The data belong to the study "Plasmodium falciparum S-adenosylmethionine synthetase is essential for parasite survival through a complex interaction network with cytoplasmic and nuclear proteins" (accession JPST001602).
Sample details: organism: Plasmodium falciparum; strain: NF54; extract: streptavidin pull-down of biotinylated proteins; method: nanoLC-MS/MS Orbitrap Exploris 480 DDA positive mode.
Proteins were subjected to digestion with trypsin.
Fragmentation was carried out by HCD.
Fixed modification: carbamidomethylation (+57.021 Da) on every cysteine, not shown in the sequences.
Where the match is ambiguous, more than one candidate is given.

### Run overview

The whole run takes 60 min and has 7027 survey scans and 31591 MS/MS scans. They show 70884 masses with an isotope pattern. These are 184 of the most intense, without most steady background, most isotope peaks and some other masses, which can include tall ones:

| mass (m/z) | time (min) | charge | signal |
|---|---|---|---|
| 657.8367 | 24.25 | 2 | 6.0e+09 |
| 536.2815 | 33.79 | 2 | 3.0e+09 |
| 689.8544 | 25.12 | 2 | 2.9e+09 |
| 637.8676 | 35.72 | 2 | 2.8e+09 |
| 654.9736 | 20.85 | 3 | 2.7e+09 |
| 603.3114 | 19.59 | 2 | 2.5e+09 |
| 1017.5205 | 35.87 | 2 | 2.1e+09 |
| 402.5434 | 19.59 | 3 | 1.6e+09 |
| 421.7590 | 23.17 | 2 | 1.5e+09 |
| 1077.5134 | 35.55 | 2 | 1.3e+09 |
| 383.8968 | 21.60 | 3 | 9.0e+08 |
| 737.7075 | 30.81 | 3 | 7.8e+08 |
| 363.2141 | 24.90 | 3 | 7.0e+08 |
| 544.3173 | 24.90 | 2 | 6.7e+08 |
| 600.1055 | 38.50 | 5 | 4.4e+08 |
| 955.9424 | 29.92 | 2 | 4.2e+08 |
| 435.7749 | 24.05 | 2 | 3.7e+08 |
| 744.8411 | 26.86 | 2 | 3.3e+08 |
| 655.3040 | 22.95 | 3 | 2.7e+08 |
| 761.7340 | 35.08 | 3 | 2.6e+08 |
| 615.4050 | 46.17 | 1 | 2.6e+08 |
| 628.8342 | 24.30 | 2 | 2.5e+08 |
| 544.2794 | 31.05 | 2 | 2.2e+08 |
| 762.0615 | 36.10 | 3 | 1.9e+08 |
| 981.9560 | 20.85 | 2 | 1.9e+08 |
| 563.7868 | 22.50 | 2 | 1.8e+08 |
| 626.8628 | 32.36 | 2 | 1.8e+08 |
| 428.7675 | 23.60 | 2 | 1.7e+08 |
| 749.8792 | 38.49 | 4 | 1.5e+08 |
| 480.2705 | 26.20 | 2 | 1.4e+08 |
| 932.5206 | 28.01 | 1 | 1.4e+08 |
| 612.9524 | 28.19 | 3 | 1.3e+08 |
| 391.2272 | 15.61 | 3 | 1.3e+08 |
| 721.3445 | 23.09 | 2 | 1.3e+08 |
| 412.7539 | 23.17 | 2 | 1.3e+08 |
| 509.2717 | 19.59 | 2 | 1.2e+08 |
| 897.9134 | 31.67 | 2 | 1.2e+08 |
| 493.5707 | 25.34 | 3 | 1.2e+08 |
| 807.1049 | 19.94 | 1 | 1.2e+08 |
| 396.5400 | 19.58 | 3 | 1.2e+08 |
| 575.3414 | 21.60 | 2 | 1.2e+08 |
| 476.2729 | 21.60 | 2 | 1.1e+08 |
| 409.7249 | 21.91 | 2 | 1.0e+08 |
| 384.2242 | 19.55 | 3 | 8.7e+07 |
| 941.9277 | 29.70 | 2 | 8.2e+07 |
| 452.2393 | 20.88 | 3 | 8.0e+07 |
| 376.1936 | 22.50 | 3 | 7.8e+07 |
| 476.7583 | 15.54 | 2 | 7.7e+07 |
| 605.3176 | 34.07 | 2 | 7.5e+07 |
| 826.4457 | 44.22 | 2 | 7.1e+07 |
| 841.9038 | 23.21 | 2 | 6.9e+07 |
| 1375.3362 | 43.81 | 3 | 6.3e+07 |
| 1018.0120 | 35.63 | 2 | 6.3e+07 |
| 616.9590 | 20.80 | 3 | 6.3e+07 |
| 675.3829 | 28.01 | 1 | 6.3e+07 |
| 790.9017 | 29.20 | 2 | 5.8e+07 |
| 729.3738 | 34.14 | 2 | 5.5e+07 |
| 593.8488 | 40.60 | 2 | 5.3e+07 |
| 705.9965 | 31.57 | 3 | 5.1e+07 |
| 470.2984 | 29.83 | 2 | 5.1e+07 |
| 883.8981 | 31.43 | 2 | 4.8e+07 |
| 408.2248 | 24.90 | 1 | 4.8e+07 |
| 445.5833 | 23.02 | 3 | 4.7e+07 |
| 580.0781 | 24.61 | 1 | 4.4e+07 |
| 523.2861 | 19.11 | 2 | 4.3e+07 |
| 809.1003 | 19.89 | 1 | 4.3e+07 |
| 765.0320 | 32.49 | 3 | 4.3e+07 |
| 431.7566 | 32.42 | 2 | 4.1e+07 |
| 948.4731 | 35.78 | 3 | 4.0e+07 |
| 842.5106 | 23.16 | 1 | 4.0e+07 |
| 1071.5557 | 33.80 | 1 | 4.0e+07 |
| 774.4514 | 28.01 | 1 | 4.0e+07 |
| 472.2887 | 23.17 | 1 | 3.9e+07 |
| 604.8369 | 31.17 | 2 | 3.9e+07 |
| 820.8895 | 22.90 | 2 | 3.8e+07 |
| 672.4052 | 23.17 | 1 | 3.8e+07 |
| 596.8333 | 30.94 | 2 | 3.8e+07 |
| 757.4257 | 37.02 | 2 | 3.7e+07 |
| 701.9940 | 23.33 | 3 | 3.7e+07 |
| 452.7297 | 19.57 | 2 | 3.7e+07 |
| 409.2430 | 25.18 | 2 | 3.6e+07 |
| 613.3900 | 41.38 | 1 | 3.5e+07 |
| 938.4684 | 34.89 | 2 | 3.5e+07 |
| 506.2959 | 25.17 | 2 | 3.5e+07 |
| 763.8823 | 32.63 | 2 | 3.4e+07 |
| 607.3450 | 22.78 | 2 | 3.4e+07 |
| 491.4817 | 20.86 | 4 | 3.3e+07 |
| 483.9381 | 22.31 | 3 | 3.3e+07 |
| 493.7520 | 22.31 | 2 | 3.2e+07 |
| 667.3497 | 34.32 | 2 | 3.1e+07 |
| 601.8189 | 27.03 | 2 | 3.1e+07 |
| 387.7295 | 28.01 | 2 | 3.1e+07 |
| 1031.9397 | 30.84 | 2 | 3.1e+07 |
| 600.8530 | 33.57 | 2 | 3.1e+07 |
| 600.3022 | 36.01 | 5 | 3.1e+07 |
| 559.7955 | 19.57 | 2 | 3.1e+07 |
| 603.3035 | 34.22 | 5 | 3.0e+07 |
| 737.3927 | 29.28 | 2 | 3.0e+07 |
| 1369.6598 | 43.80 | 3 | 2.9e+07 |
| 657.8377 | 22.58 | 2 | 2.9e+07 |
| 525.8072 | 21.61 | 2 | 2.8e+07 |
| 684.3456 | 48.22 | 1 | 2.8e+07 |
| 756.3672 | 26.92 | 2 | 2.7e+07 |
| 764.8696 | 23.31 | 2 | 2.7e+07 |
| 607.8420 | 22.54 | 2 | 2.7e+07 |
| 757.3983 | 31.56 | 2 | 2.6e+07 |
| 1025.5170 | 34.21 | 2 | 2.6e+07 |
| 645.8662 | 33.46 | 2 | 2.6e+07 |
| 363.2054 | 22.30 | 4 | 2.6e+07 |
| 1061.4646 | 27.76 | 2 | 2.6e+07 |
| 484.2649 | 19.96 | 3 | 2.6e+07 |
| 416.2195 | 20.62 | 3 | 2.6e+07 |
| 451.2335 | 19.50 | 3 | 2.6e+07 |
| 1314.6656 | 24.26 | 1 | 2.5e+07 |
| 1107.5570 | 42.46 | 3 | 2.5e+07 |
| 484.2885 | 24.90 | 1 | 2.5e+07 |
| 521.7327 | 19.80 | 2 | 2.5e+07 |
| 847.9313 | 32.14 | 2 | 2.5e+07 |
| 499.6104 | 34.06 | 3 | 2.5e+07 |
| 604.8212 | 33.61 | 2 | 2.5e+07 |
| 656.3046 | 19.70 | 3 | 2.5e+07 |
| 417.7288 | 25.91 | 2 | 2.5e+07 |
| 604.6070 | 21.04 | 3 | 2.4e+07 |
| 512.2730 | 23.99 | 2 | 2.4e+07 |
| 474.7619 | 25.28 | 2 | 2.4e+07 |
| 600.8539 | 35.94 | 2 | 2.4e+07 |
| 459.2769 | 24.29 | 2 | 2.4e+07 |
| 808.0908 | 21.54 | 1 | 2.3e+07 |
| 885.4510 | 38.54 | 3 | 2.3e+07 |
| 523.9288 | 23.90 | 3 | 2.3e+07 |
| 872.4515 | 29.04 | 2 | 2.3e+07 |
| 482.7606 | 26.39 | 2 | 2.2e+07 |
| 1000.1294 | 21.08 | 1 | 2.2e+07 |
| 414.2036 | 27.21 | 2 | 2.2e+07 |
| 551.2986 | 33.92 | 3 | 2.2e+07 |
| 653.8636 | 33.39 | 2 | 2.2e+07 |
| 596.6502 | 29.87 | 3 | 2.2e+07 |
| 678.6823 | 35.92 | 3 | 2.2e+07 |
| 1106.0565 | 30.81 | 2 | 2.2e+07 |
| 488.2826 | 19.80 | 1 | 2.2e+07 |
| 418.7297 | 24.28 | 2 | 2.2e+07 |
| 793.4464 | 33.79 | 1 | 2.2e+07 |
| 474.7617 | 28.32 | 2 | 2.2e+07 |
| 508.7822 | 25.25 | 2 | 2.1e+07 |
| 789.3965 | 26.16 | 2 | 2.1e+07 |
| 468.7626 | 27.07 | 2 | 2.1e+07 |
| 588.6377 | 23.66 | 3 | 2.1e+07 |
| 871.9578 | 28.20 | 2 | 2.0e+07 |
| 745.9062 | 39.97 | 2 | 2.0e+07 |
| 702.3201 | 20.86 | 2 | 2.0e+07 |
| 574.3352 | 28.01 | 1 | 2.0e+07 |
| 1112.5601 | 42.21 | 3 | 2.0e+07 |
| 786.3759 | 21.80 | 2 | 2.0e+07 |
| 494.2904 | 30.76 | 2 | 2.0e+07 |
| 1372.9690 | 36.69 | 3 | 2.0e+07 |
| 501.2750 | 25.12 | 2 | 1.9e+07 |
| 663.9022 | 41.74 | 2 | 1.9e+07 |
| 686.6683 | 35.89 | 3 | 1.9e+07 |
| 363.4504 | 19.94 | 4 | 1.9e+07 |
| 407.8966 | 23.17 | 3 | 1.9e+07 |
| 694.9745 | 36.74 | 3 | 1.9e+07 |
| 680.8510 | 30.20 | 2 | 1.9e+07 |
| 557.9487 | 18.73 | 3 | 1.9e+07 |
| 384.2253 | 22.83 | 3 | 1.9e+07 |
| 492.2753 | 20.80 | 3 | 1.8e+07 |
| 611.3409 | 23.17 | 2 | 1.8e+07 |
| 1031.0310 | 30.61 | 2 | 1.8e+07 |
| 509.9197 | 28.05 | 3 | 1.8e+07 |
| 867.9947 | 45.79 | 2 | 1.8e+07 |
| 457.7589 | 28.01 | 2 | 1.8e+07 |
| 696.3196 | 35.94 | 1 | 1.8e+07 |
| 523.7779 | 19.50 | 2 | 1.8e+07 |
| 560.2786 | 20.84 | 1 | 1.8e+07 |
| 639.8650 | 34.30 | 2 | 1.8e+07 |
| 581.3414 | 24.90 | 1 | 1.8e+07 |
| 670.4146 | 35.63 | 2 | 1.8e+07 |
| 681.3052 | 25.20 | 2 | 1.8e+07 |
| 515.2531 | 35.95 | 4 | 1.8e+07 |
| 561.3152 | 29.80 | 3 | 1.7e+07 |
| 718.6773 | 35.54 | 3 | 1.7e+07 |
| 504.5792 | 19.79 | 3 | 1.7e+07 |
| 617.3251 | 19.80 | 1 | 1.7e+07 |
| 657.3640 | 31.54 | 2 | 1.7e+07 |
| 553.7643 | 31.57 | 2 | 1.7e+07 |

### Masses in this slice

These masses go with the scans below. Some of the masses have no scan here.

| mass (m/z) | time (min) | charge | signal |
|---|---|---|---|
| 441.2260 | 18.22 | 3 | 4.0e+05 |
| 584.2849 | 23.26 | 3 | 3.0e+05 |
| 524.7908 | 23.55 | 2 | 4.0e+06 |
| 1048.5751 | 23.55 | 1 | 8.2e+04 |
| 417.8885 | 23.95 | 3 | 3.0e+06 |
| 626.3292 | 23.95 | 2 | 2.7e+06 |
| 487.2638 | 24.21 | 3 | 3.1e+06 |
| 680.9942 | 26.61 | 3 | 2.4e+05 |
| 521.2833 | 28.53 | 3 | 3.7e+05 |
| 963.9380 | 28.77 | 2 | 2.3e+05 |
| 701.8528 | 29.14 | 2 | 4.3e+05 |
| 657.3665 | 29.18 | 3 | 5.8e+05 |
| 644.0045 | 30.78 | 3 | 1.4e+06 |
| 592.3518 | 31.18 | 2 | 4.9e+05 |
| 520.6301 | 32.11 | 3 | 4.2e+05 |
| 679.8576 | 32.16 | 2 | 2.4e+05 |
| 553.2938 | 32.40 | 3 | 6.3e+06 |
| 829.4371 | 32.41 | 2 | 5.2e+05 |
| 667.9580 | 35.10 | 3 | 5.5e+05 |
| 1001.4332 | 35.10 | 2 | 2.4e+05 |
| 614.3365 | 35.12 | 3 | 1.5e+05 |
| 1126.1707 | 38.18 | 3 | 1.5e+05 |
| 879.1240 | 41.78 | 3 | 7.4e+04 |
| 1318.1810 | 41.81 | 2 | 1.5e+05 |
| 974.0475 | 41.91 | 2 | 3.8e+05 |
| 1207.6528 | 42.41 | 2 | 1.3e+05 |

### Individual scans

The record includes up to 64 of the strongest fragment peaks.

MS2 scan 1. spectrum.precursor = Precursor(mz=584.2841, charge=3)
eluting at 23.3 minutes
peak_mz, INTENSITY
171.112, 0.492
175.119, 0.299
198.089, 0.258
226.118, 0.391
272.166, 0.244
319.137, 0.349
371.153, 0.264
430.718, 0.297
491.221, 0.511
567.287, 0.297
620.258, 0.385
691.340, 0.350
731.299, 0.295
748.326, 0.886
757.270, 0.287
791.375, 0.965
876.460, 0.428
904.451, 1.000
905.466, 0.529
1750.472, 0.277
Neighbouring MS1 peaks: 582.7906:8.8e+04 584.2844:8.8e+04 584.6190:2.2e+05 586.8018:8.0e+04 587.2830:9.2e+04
Assigned peaks:
y1 +R	175.12
y5	491.22
y6 +E	620.26
y7 +Q	748.33
b6	791.38
b7 +L	904.45
y7-NH3	731.30
a7	876.46
Proposed sequence: YRELDNLVQEGN(+0.98)GSR
Reliability: likely
Next best: none

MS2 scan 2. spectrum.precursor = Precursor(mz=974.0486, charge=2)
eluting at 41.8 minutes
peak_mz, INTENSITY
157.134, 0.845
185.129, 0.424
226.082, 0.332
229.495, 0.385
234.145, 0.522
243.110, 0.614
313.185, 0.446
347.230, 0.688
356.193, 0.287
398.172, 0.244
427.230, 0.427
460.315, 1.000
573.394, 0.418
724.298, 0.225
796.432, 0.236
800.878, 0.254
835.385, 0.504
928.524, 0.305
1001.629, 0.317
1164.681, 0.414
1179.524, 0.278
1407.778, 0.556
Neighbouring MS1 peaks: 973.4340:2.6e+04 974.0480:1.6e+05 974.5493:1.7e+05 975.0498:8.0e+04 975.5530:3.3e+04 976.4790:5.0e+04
Assigned peaks:
y2 +SK	234.15
y3 +I	347.23
y4 +I	460.32
y5 +I	573.39
y9	1001.63
y10 +Y	1164.68
y12 +DQ	1407.78
b2 +AI	185.13
b3 +Q	313.19
b4 +N	427.23
a2	157.13
int(QN)	243.11
int(IQN)	356.19
Proposed sequence: AIQNLDQYDTLVIIISK
Reliability: confident
Next best: none

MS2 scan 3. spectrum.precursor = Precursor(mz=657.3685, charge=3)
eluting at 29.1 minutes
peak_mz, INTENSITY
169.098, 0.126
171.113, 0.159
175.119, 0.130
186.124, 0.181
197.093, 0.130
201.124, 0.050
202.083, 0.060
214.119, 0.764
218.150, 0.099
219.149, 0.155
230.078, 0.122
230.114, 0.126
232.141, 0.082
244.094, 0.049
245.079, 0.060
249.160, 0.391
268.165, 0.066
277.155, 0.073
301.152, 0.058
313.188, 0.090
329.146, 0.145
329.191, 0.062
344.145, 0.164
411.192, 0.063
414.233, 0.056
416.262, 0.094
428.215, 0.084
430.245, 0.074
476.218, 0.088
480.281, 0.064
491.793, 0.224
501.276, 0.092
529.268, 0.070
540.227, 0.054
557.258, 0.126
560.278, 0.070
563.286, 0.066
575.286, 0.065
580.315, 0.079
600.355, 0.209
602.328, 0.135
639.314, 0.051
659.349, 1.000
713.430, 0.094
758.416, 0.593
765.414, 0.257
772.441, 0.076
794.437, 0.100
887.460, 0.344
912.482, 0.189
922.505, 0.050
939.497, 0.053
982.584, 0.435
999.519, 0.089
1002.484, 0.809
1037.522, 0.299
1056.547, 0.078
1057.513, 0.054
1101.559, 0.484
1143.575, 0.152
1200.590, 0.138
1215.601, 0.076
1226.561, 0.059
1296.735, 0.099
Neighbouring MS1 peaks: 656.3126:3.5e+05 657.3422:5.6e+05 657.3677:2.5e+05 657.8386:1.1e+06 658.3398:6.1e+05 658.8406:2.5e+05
Assigned peaks:
y1 +R	175.12
y6	772.44
y8 +PI	982.58
y8++	491.79
y12	1296.74
b4	476.22
b5 +V	575.29
a2	219.15
Proposed sequence: FVDNVVSGGIPINQNIKR
Reliability: probable
Next best: none
Probable second peptide in the scan: VNVDEVGGEALGR/2 at m/z 657.84, with b2 214.12, y2 232.14, b3 313.19, y4 416.26, b4 428.22, b5 557.26, y6 602.33, y7 659.35, y8 758.42, y9 887.46, y10 1002.48, y11 1101.56, y12 1215.60

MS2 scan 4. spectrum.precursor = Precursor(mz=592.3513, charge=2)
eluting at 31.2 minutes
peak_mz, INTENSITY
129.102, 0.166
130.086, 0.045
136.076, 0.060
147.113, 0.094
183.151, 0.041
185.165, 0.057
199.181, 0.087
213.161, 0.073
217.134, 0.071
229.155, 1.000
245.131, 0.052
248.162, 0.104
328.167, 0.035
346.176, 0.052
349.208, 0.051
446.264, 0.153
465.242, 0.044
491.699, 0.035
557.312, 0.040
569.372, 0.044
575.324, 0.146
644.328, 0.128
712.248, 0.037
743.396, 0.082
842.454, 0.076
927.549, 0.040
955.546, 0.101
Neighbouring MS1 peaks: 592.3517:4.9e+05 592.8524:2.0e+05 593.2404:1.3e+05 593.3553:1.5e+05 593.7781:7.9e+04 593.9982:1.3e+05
Assigned peaks:
y2 +PL	229.16
b2 +VL	213.16
b5 +VKE	569.37
b8 +SGE	842.45
b9 +L	955.55
a2	185.17
a9	927.55
Proposed sequence: VLVKESGELPL
Reliability: probable
Next best: none

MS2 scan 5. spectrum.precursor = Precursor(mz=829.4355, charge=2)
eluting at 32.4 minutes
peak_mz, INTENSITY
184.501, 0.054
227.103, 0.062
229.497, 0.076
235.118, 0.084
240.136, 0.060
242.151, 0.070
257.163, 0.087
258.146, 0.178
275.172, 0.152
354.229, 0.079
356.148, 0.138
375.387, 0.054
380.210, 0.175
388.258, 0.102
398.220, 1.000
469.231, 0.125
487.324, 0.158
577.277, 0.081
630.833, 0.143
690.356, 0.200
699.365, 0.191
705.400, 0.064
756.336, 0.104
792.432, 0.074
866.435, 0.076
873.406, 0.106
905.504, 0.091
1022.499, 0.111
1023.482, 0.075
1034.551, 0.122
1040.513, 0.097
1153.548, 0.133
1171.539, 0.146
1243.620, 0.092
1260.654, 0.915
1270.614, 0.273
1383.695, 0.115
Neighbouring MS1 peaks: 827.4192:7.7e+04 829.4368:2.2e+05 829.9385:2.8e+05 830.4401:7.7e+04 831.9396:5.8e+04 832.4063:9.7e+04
Assigned peaks:
y2 +QK	275.17
y3 +L	388.26
y4 +V	487.32
y6 +SM	705.40
y7 +S	792.43
y8 +I	905.50
y9 +E	1034.55
y11 +PE	1260.65
y11++	630.83
y12++ +H	699.37
b3 +LFH	398.22
b7	866.44
b9 +SS	1040.51
b10 +M	1171.54
b11 +V	1270.61
b12 +L	1383.70
y2-H2O	257.16
y2-NH3	258.15
y11-NH3	1243.62
y12-H2O++	690.36
b3-H2O	380.21
b9-H2O	1022.50
b10-H2O	1153.55
b10-H2O++	577.28
int(PE)	227.10
int(HP)	235.12
int(LQ)	242.15
int(PEE)	356.15
int(PEEI)	469.23
Proposed sequence: LFHPEEISSMVLQK
Reliability: confident
Next best: none

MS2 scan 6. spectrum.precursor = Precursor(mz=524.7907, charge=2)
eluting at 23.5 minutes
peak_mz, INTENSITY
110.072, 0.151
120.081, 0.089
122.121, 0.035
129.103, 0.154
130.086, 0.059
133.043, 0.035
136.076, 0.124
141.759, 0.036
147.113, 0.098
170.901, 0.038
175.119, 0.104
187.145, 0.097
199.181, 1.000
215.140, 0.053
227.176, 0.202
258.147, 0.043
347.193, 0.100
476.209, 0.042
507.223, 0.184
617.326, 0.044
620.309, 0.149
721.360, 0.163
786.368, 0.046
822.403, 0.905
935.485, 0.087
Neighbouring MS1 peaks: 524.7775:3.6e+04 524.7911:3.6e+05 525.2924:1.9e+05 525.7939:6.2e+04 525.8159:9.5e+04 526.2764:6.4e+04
Assigned peaks:
y1 +K	147.11
y3 +AE	347.19
y4 +C	507.22
y5 +L	620.31
y6 +T	721.36
y7 +T	822.40
y8 +I	935.49
b2 +LI	227.18
y1-H2O	129.10
y1-NH3	130.09
y2-H2O	258.15
a2	199.18
int(IT-CO)	187.15
int(IT)	215.14
immonium C(cam)	133.04
Proposed sequence: LITTLCAEK
Reliability: confident
Next best: none

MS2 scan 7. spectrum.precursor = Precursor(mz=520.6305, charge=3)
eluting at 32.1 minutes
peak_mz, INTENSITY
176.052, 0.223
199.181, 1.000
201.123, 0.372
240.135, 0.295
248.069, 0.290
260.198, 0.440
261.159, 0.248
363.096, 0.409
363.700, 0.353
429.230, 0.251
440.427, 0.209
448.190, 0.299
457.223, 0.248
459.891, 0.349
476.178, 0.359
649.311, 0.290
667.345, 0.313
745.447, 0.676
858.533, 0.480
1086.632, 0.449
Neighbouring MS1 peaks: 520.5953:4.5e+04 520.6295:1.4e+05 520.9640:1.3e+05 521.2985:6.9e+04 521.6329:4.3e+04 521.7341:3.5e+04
Assigned peaks:
y2 +LK	260.20
y6	745.45
y7 +I	858.53
y9 +DL	1086.63
y11++ +SC	667.35
a2	199.18
int(LS)	201.12
int(SC)	248.07
int(SCD)	363.10
Proposed sequence: LLSCDLIEVEKLK
Reliability: probable
Next best: none

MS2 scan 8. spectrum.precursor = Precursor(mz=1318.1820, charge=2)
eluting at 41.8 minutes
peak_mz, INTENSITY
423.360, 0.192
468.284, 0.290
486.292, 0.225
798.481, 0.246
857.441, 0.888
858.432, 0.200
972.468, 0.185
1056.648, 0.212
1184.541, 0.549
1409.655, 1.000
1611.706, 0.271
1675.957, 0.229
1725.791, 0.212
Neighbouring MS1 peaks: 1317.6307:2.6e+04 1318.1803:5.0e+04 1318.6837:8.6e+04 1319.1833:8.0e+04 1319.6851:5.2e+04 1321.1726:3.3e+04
Assigned peaks:
y8	857.44
y9 +D	972.47
y11 +PD	1184.54
y13 +PQ	1409.66
y15 +SD	1611.71
b5	486.29
b8 +IQA	798.48
b5-H2O	468.28
Proposed sequence: TALLSIQALLSDPQPDDPQDAEVAK
Reliability: probable
Next best: none

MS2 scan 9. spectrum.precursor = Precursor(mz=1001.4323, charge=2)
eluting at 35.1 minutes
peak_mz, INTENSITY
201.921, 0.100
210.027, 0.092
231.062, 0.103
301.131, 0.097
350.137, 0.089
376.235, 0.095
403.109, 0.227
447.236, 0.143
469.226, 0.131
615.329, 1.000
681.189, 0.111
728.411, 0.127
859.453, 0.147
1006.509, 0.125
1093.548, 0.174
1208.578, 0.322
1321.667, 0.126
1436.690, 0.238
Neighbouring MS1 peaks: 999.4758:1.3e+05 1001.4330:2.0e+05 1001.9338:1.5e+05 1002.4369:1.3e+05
Assigned peaks:
y3 +HYK	447.24
y5 +PA	615.33
y6 +I	728.41
y7 +M	859.45
y8 +F	1006.51
y9 +S	1093.55
y10 +D	1208.58
y11 +L	1321.67
y12 +D	1436.69
b2 +DD	231.06
b4 +DG	403.11
b6 +YD	681.19
int(HY)	301.13
int(DSF)	350.14
Proposed sequence: DDDGYDLDSFMIPAHYK
Reliability: confident
Next best: none

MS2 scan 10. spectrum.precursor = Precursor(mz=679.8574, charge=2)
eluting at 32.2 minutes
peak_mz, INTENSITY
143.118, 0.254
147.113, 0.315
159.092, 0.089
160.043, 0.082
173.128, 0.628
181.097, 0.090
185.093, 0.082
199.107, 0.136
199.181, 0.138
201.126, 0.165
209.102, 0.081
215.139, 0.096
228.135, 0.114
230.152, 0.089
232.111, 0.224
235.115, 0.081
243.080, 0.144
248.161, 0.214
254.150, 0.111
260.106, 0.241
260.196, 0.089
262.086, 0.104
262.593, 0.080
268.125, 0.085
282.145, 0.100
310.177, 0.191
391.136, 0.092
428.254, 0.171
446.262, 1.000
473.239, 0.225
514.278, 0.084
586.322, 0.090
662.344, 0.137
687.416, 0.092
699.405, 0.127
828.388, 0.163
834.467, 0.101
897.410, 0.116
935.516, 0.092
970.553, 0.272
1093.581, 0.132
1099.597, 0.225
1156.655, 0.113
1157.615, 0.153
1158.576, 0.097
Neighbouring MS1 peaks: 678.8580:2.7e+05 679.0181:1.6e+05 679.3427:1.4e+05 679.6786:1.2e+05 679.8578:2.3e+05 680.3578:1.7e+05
Assigned peaks:
y1 +K	147.11
y2 +Y	310.18
y3 +Y	473.24
y4 +L	586.32
y5 +L	699.41
y8 +TGI	970.55
y9 +E	1099.60
b2 +VC	260.11
a2	232.11
Proposed sequence: VCETGILLYYK
Reliability: confident
Next best: none

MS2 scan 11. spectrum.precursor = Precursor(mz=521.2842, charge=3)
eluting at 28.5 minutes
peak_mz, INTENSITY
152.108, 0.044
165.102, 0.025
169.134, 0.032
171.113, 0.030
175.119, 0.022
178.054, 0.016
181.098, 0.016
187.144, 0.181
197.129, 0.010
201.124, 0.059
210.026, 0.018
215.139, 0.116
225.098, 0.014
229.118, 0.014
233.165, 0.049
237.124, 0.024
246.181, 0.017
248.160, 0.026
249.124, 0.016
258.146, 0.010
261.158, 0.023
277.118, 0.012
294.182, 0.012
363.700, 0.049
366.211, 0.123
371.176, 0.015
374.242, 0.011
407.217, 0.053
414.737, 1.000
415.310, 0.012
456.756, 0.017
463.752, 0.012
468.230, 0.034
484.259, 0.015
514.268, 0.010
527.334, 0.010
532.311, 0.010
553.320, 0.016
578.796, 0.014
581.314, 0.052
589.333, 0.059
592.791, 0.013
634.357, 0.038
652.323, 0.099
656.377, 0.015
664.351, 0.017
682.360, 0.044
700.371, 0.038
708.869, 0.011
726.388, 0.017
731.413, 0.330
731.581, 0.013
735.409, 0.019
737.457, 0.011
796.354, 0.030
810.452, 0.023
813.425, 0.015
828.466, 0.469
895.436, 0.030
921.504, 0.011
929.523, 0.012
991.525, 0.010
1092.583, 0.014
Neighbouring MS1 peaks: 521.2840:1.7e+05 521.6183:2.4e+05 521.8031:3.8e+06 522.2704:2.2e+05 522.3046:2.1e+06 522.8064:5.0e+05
Assigned peaks:
y1 +R	175.12
y3++ +GE	181.10
y6 +ELP	700.37
y7 +K	828.47
y7++	414.74
b2 +VT	201.12
b8	991.53
y5-H2O	553.32
y6-H2O	682.36
y7-H2O	810.45
int(KE)	258.15
int(RKEL)	527.33
Proposed sequence: VTYVDRKELPGER
Reliability: likely
Next best: none

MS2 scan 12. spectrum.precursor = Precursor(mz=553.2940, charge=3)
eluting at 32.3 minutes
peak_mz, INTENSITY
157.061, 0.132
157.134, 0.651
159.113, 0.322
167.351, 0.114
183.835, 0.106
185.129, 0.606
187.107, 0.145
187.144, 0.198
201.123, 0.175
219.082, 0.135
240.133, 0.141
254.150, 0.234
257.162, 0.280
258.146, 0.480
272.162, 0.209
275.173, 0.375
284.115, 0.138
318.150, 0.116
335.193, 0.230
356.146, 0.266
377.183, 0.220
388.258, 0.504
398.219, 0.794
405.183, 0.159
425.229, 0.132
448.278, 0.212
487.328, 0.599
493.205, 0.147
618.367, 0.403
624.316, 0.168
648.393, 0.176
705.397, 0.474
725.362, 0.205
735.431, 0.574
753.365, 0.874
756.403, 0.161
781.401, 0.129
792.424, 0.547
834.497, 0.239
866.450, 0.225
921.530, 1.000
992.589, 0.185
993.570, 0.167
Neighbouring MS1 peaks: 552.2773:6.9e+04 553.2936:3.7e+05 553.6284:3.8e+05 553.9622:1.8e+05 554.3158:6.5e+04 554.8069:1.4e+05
The same neutral mass as scan 5, at another charge and at about the same time. Shared peaks include that scan's b3, b7, y2, y3, y4, y6 and y7.
Assigned peaks:
y2 +QK	275.17
y3 +L	388.26
y4 +V	487.33
y5 +M	618.37
y6 +S	705.40
y7 +S	792.42
b3 +LFH	398.22
b5 +PE	624.32
b6 +E	753.37
b6++	377.18
b7 +I	866.45
y2-H2O	257.16
y2-NH3	258.15
a6	725.36
int(IS)	201.12
int(SM)	219.08
int(SMV)	318.15
int(PEE)	356.15
int(SSMV)	405.18
int(HPEE)	493.21
Proposed sequence: LFHPEEISSMVLQK
Reliability: confident
Next best: none

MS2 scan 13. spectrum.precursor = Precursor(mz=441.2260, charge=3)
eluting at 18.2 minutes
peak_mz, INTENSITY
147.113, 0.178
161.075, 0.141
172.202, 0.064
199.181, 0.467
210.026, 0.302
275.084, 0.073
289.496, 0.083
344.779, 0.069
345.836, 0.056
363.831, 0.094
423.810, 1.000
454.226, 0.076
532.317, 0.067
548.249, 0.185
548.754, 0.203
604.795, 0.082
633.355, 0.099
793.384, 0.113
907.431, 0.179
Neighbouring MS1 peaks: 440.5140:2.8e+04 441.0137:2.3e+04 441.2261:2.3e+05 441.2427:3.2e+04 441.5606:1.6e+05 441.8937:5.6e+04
Assigned peaks:
y1 +K	147.11
y4 +EQK	532.32
y5 +T	633.36
y6 +C	793.38
y7 +N	907.43
y7++	454.23
y9++ +GM	548.25
y10++ +I	604.80
a2	199.18
int(NC)	275.08
y9++ isotope	548.75
Proposed sequence: LIGMNCTEQKK
Reliability: confident
Next best: none

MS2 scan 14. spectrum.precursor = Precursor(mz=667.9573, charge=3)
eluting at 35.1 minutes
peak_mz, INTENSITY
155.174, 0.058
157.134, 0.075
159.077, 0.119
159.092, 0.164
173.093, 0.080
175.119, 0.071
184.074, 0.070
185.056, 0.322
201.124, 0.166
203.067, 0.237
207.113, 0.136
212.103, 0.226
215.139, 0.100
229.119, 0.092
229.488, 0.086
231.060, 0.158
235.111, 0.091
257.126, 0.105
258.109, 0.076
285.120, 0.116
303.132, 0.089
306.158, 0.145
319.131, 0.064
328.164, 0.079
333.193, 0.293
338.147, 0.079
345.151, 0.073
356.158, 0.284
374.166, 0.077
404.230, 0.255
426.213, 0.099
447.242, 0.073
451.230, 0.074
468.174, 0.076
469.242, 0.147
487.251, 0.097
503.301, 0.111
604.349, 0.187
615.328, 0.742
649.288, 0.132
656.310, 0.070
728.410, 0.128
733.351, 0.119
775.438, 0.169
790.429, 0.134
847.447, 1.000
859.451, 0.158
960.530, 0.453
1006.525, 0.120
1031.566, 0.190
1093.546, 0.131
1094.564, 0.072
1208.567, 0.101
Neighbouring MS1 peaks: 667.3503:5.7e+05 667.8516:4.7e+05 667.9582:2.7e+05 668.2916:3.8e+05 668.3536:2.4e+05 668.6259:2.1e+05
Same neutral mass as scan 9, in a different charge state and at about the same time. Shared peaks include that scan's b2, y3, y5, y6, y7, y8, y9 and y10.
Assigned peaks:
y3 +HYK	447.24
y5 +PA	615.33
y6 +I	728.41
y7 +M	859.45
y8 +F	1006.53
y9 +S	1093.55
y10 +D	1208.57
b2 +DD	231.06
a2	203.07
int(PAH)	306.16
Proposed sequence: DDDGYDLDSFMIPAHYK
Reliability: confident
Next best: none

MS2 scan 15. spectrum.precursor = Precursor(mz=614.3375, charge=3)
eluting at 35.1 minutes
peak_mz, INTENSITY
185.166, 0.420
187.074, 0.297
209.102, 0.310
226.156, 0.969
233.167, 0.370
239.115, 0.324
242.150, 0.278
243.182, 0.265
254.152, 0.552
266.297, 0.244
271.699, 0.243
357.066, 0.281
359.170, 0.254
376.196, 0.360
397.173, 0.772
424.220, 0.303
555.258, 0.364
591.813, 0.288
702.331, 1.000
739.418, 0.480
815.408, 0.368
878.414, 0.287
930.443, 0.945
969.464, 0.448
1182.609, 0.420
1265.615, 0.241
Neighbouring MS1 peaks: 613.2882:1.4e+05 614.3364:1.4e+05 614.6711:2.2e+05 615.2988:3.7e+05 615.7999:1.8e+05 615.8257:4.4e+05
Assigned peaks: no ion series assigned
Proposed sequence: no confident match
Part of the spectrum fits: EGIDLFMNYK/2 at m/z 615.30, with y3 424.22, y4 555.26, y5 702.33, y6 815.41, y7 930.44

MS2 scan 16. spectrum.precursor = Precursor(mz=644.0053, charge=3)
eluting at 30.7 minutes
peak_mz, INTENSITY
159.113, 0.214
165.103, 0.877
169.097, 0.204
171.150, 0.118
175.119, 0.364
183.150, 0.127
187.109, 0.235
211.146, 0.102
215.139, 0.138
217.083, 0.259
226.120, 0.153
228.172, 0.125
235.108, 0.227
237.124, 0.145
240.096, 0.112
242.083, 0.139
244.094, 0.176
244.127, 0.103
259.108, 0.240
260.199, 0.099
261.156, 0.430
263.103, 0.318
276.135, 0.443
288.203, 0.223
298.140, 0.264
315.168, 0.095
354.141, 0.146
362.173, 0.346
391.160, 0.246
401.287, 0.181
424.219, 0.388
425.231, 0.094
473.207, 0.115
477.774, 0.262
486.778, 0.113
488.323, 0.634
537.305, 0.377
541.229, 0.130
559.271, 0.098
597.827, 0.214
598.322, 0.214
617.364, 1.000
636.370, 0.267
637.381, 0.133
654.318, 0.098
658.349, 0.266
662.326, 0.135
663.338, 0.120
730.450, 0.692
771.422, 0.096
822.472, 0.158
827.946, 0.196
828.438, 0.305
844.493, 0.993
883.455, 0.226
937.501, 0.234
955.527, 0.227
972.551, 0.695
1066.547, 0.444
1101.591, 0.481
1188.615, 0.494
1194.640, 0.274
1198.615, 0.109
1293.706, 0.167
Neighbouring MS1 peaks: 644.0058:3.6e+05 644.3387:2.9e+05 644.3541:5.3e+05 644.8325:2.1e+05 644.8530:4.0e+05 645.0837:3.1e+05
Assigned peaks:
y2 +NK	261.16
y3 +Y	424.22
y4 +L	537.31
y5 +V	636.37
y7 +SV	822.47
y8 +D	937.50
y9 +E	1066.55
y10 +K	1194.64
y10++	597.83
y11 +V	1293.71
y14++ +DFV	827.95
b2 +FQ	276.14
b3 +D	391.16
y2-NH3	244.13
b2-NH3	259.11
b15-H2O++	883.46
int(DFV)	362.17
Proposed sequence: FQDFVVKEDSVVLYNK
Reliability: confident
Next best: none
Probable second peptide in the scan: VSEQNLESLIR/2 at m/z 644.35, with y1 175.12, b2 187.11, y2 288.20, y3 401.29, y4 488.32, y5 617.36, y6 730.45, y7 844.49, y8 972.55, y9 1101.59

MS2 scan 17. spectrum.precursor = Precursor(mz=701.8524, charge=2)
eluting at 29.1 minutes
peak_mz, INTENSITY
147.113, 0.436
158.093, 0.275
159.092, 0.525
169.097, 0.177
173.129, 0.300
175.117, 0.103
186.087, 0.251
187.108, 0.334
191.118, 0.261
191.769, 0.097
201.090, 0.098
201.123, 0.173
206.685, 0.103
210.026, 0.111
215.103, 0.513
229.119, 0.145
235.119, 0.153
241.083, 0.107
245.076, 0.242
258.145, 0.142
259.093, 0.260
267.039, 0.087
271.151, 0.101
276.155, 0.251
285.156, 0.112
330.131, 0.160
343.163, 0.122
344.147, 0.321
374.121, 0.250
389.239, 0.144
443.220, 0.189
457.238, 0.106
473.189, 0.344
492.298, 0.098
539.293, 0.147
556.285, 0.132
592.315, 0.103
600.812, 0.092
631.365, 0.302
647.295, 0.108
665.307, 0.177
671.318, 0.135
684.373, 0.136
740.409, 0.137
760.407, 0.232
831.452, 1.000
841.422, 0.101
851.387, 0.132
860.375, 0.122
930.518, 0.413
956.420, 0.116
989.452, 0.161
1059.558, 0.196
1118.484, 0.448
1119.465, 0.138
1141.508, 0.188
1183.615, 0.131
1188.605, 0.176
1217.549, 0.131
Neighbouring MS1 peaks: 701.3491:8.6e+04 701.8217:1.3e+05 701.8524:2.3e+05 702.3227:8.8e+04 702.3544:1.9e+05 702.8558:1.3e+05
Assigned peaks:
y1 +K	147.11
y2 +E	276.16
y3 +I	389.24
y5 +EL	631.37
y6 +E	760.41
y7 +A	831.45
y8 +V	930.52
y9 +E	1059.56
y10 +E	1188.61
b2 +VD	215.10
b3 +E	344.15
b4 +E	473.19
y2-H2O	258.15
a2	187.11
int(AEE)	330.13
int(DEE)	374.12
Proposed sequence: VDEEVAEELIEK
Reliability: confident
Next best: none

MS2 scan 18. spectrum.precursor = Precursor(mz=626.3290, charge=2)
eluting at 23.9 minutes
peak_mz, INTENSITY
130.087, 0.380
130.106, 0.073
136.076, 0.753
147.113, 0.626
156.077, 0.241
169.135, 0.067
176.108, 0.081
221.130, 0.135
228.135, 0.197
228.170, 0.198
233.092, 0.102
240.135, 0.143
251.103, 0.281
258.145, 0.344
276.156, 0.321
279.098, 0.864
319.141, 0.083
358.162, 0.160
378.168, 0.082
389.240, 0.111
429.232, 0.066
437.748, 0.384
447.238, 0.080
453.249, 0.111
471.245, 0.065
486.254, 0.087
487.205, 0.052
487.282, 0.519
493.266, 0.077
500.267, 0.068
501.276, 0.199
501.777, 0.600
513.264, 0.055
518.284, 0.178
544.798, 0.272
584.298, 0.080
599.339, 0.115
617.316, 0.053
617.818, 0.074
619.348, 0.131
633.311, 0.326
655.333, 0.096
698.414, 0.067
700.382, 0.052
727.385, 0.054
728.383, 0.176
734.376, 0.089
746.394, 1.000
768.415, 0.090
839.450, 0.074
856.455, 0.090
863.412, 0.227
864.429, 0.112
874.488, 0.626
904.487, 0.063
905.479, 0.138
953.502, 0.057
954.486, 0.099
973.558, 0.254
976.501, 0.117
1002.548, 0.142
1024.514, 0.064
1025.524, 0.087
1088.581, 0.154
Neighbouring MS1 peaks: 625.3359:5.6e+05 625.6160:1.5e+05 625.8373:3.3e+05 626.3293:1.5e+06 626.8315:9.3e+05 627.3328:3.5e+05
Assigned peaks:
y1 +K	147.11
y2 +E	276.16
y3 +I	389.24
y4 +E	518.28
y5 +D	633.31
y6 +L	746.39
y7 +K	874.49
y7++	437.75
y8 +V	973.56
y8++	487.28
y9 +D	1088.58
y9++	544.80
b2 +YD	279.10
b3 +V	378.17
b5 +KL	619.35
b6 +D	734.38
b7 +E	863.41
b8 +I	976.50
y1-NH3	130.09
y2-H2O	258.15
y4-H2O	500.27
y6-H2O	728.38
y7-NH3++	429.23
a2	251.10
p-NH3++	617.82
int(VK)	228.17
int(LDE)	358.16
int(LDEI)	471.25
int(KLDE)	486.25
int(DEIE)	487.21
immonium Y	136.08
Proposed sequence: YDVKLDEIEK
Reliability: confident
Next best: none

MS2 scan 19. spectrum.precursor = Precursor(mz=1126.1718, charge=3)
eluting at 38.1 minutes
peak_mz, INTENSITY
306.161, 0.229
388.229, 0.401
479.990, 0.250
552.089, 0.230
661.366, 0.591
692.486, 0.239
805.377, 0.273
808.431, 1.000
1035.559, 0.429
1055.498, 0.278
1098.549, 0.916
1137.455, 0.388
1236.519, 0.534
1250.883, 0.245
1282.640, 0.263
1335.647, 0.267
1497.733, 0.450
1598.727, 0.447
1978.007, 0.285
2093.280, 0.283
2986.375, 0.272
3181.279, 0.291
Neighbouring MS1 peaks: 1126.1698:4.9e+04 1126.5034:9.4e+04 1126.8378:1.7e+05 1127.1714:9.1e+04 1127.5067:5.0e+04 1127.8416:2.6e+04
Assigned peaks:
y3 +NVR	388.23
y6 +SSV	661.37
y7 +F	808.43
y9 +NI	1035.56
y14	1598.73
b10	1137.46
b11 +V	1236.52
Proposed sequence: TNGKEDDTFEVYSEYTTDDMNIFSSVNVR
Reliability: probable
Next best: none

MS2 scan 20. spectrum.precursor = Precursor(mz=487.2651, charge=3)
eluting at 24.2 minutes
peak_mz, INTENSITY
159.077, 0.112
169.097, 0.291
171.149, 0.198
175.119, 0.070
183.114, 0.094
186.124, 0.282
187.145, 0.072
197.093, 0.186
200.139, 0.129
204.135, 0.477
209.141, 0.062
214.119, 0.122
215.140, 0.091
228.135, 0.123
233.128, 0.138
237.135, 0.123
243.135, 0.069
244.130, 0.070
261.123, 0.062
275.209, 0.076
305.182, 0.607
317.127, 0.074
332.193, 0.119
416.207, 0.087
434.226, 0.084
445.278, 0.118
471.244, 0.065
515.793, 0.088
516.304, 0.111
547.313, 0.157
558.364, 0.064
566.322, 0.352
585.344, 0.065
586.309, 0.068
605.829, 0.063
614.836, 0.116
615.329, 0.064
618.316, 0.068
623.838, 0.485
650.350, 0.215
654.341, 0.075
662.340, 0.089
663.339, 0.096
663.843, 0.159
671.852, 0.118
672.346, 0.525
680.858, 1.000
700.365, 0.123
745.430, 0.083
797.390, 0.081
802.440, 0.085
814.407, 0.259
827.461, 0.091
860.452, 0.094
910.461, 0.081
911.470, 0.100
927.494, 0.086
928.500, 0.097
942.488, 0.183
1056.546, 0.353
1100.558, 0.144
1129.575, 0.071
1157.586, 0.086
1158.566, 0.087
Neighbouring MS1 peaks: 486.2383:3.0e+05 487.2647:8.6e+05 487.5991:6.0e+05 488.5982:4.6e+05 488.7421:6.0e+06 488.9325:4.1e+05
Assigned peaks:
y2 +GK	204.14
y3 +T	305.18
y4 +E	434.23
y5 +L	547.31
y6 +D	662.34
y9++ +VRL	515.79
y10++ +T	566.32
y11++ +D	623.84
y12++ +N	680.86
b2 +VN	214.12
y11-H2O++	614.84
y11-NH3++	615.33
y12-H2O++	671.85
y12-NH3++	672.35
b2-NH3	197.09
a2	186.12
int(TG)	159.08
int(LE-CO)	215.14
int(LE)	243.14
int(LDLE)	471.24
Proposed sequence: VNDTVRLDLETGK
Reliability: confident
Next best: none

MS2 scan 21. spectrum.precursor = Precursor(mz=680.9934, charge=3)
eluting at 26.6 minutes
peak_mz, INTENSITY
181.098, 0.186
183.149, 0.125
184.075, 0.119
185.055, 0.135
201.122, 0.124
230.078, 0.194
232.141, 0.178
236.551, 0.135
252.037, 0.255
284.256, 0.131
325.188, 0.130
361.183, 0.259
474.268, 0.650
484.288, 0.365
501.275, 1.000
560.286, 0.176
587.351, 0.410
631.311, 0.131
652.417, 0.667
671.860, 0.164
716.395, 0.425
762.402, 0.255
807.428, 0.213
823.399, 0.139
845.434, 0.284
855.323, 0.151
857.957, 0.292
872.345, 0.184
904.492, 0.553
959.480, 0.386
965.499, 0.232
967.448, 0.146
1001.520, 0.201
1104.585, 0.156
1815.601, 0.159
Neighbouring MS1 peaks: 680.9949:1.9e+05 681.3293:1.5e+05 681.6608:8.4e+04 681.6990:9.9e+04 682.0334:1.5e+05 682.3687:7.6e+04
Assigned peaks:
y2 +GR	232.14
y3 +E	361.18
y3++	181.10
y4 +L	474.27
y5 +I	587.35
y6 +E	716.40
y7 +E	845.43
y8 +N	959.48
b2 +DN	230.08
b8	872.35
b8-NH3	855.32
int(PLN)	325.19
Proposed sequence: DNNNKDNGPLNEEILEGR
Reliability: confident
Next best: none

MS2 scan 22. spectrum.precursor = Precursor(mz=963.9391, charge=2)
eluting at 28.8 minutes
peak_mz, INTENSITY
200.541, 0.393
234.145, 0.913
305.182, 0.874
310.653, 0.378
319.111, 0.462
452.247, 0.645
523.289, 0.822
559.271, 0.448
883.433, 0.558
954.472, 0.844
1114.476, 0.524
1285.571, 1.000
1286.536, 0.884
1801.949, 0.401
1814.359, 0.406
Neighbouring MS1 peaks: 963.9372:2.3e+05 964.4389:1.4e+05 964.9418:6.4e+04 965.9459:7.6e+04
Assigned peaks:
y2 +SK	234.15
y3 +A	305.18
y4 +F	452.25
y5 +A	523.29
y8 +SSW	883.43
y9 +A	954.47
y12 +GNC	1285.57
Proposed sequence: IGVEDQGNCASSWAFASK
Reliability: probable
Next best: none

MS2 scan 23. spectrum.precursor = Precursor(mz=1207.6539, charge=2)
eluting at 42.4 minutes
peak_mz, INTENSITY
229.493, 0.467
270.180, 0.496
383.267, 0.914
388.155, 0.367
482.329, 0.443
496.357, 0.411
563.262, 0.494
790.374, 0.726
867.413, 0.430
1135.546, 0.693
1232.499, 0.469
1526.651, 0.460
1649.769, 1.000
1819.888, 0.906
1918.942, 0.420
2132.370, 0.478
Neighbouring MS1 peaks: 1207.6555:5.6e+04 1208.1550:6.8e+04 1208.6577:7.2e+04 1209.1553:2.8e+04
Assigned peaks:
y5	563.26
y8 +GGI	790.37
y11 +TML	1135.55
y17	1649.77
y19 +GI	1819.89
y20 +V	1918.94
b3 +LGV	270.18
b4 +L	383.27
b5 +L	496.36
Proposed sequence: LGVLLVGIGGNNATTMLGGICANAK
Reliability: probable
Next best: none

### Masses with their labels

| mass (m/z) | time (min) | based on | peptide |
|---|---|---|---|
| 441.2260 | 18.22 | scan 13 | LIGMNCTEQKK |
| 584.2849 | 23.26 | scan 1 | YRELDNLVQEGN(+0.98)GSR (uncertain) |
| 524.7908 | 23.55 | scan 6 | LITTLCAEK |
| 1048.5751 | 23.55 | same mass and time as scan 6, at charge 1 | LITTLCAEK |
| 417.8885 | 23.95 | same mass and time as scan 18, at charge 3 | YDVKLDEIEK |
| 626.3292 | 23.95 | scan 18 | YDVKLDEIEK |
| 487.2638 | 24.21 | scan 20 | VNDTVRLDLETGK |
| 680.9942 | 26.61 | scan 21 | DNNNKDNGPLNEEILEGR |
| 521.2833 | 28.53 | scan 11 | VTYVDRKELPGER (uncertain) |
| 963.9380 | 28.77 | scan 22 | IGVEDQGNCASSWAFASK |
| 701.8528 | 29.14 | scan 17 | VDEEVAEELIEK |
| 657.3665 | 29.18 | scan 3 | FVDNVVSGGIPINQNIKR |
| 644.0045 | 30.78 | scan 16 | FQDFVVKEDSVVLYNK |
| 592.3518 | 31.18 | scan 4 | VLVKESGELPL |
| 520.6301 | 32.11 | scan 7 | LLSCDLIEVEKLK |
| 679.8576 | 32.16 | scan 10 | VCETGILLYYK |
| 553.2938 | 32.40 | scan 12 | LFHPEEISSMVLQK |
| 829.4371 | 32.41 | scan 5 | LFHPEEISSMVLQK |
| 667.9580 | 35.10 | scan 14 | DDDGYDLDSFMIPAHYK |
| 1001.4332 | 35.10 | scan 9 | DDDGYDLDSFMIPAHYK |
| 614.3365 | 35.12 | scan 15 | unassigned |
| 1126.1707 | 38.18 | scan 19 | TNGKEDDTFEVYSEYTTDDMNIFSSVNVR |
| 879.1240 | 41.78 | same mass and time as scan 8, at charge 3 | TALLSIQALLSDPQPDDPQDAEVAK |
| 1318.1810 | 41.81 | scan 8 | TALLSIQALLSDPQPDDPQDAEVAK |
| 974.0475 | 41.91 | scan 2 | AIQNLDQYDTLVIIISK |
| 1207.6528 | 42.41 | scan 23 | LGVLLVGIGGNNATTMLGGICANAK |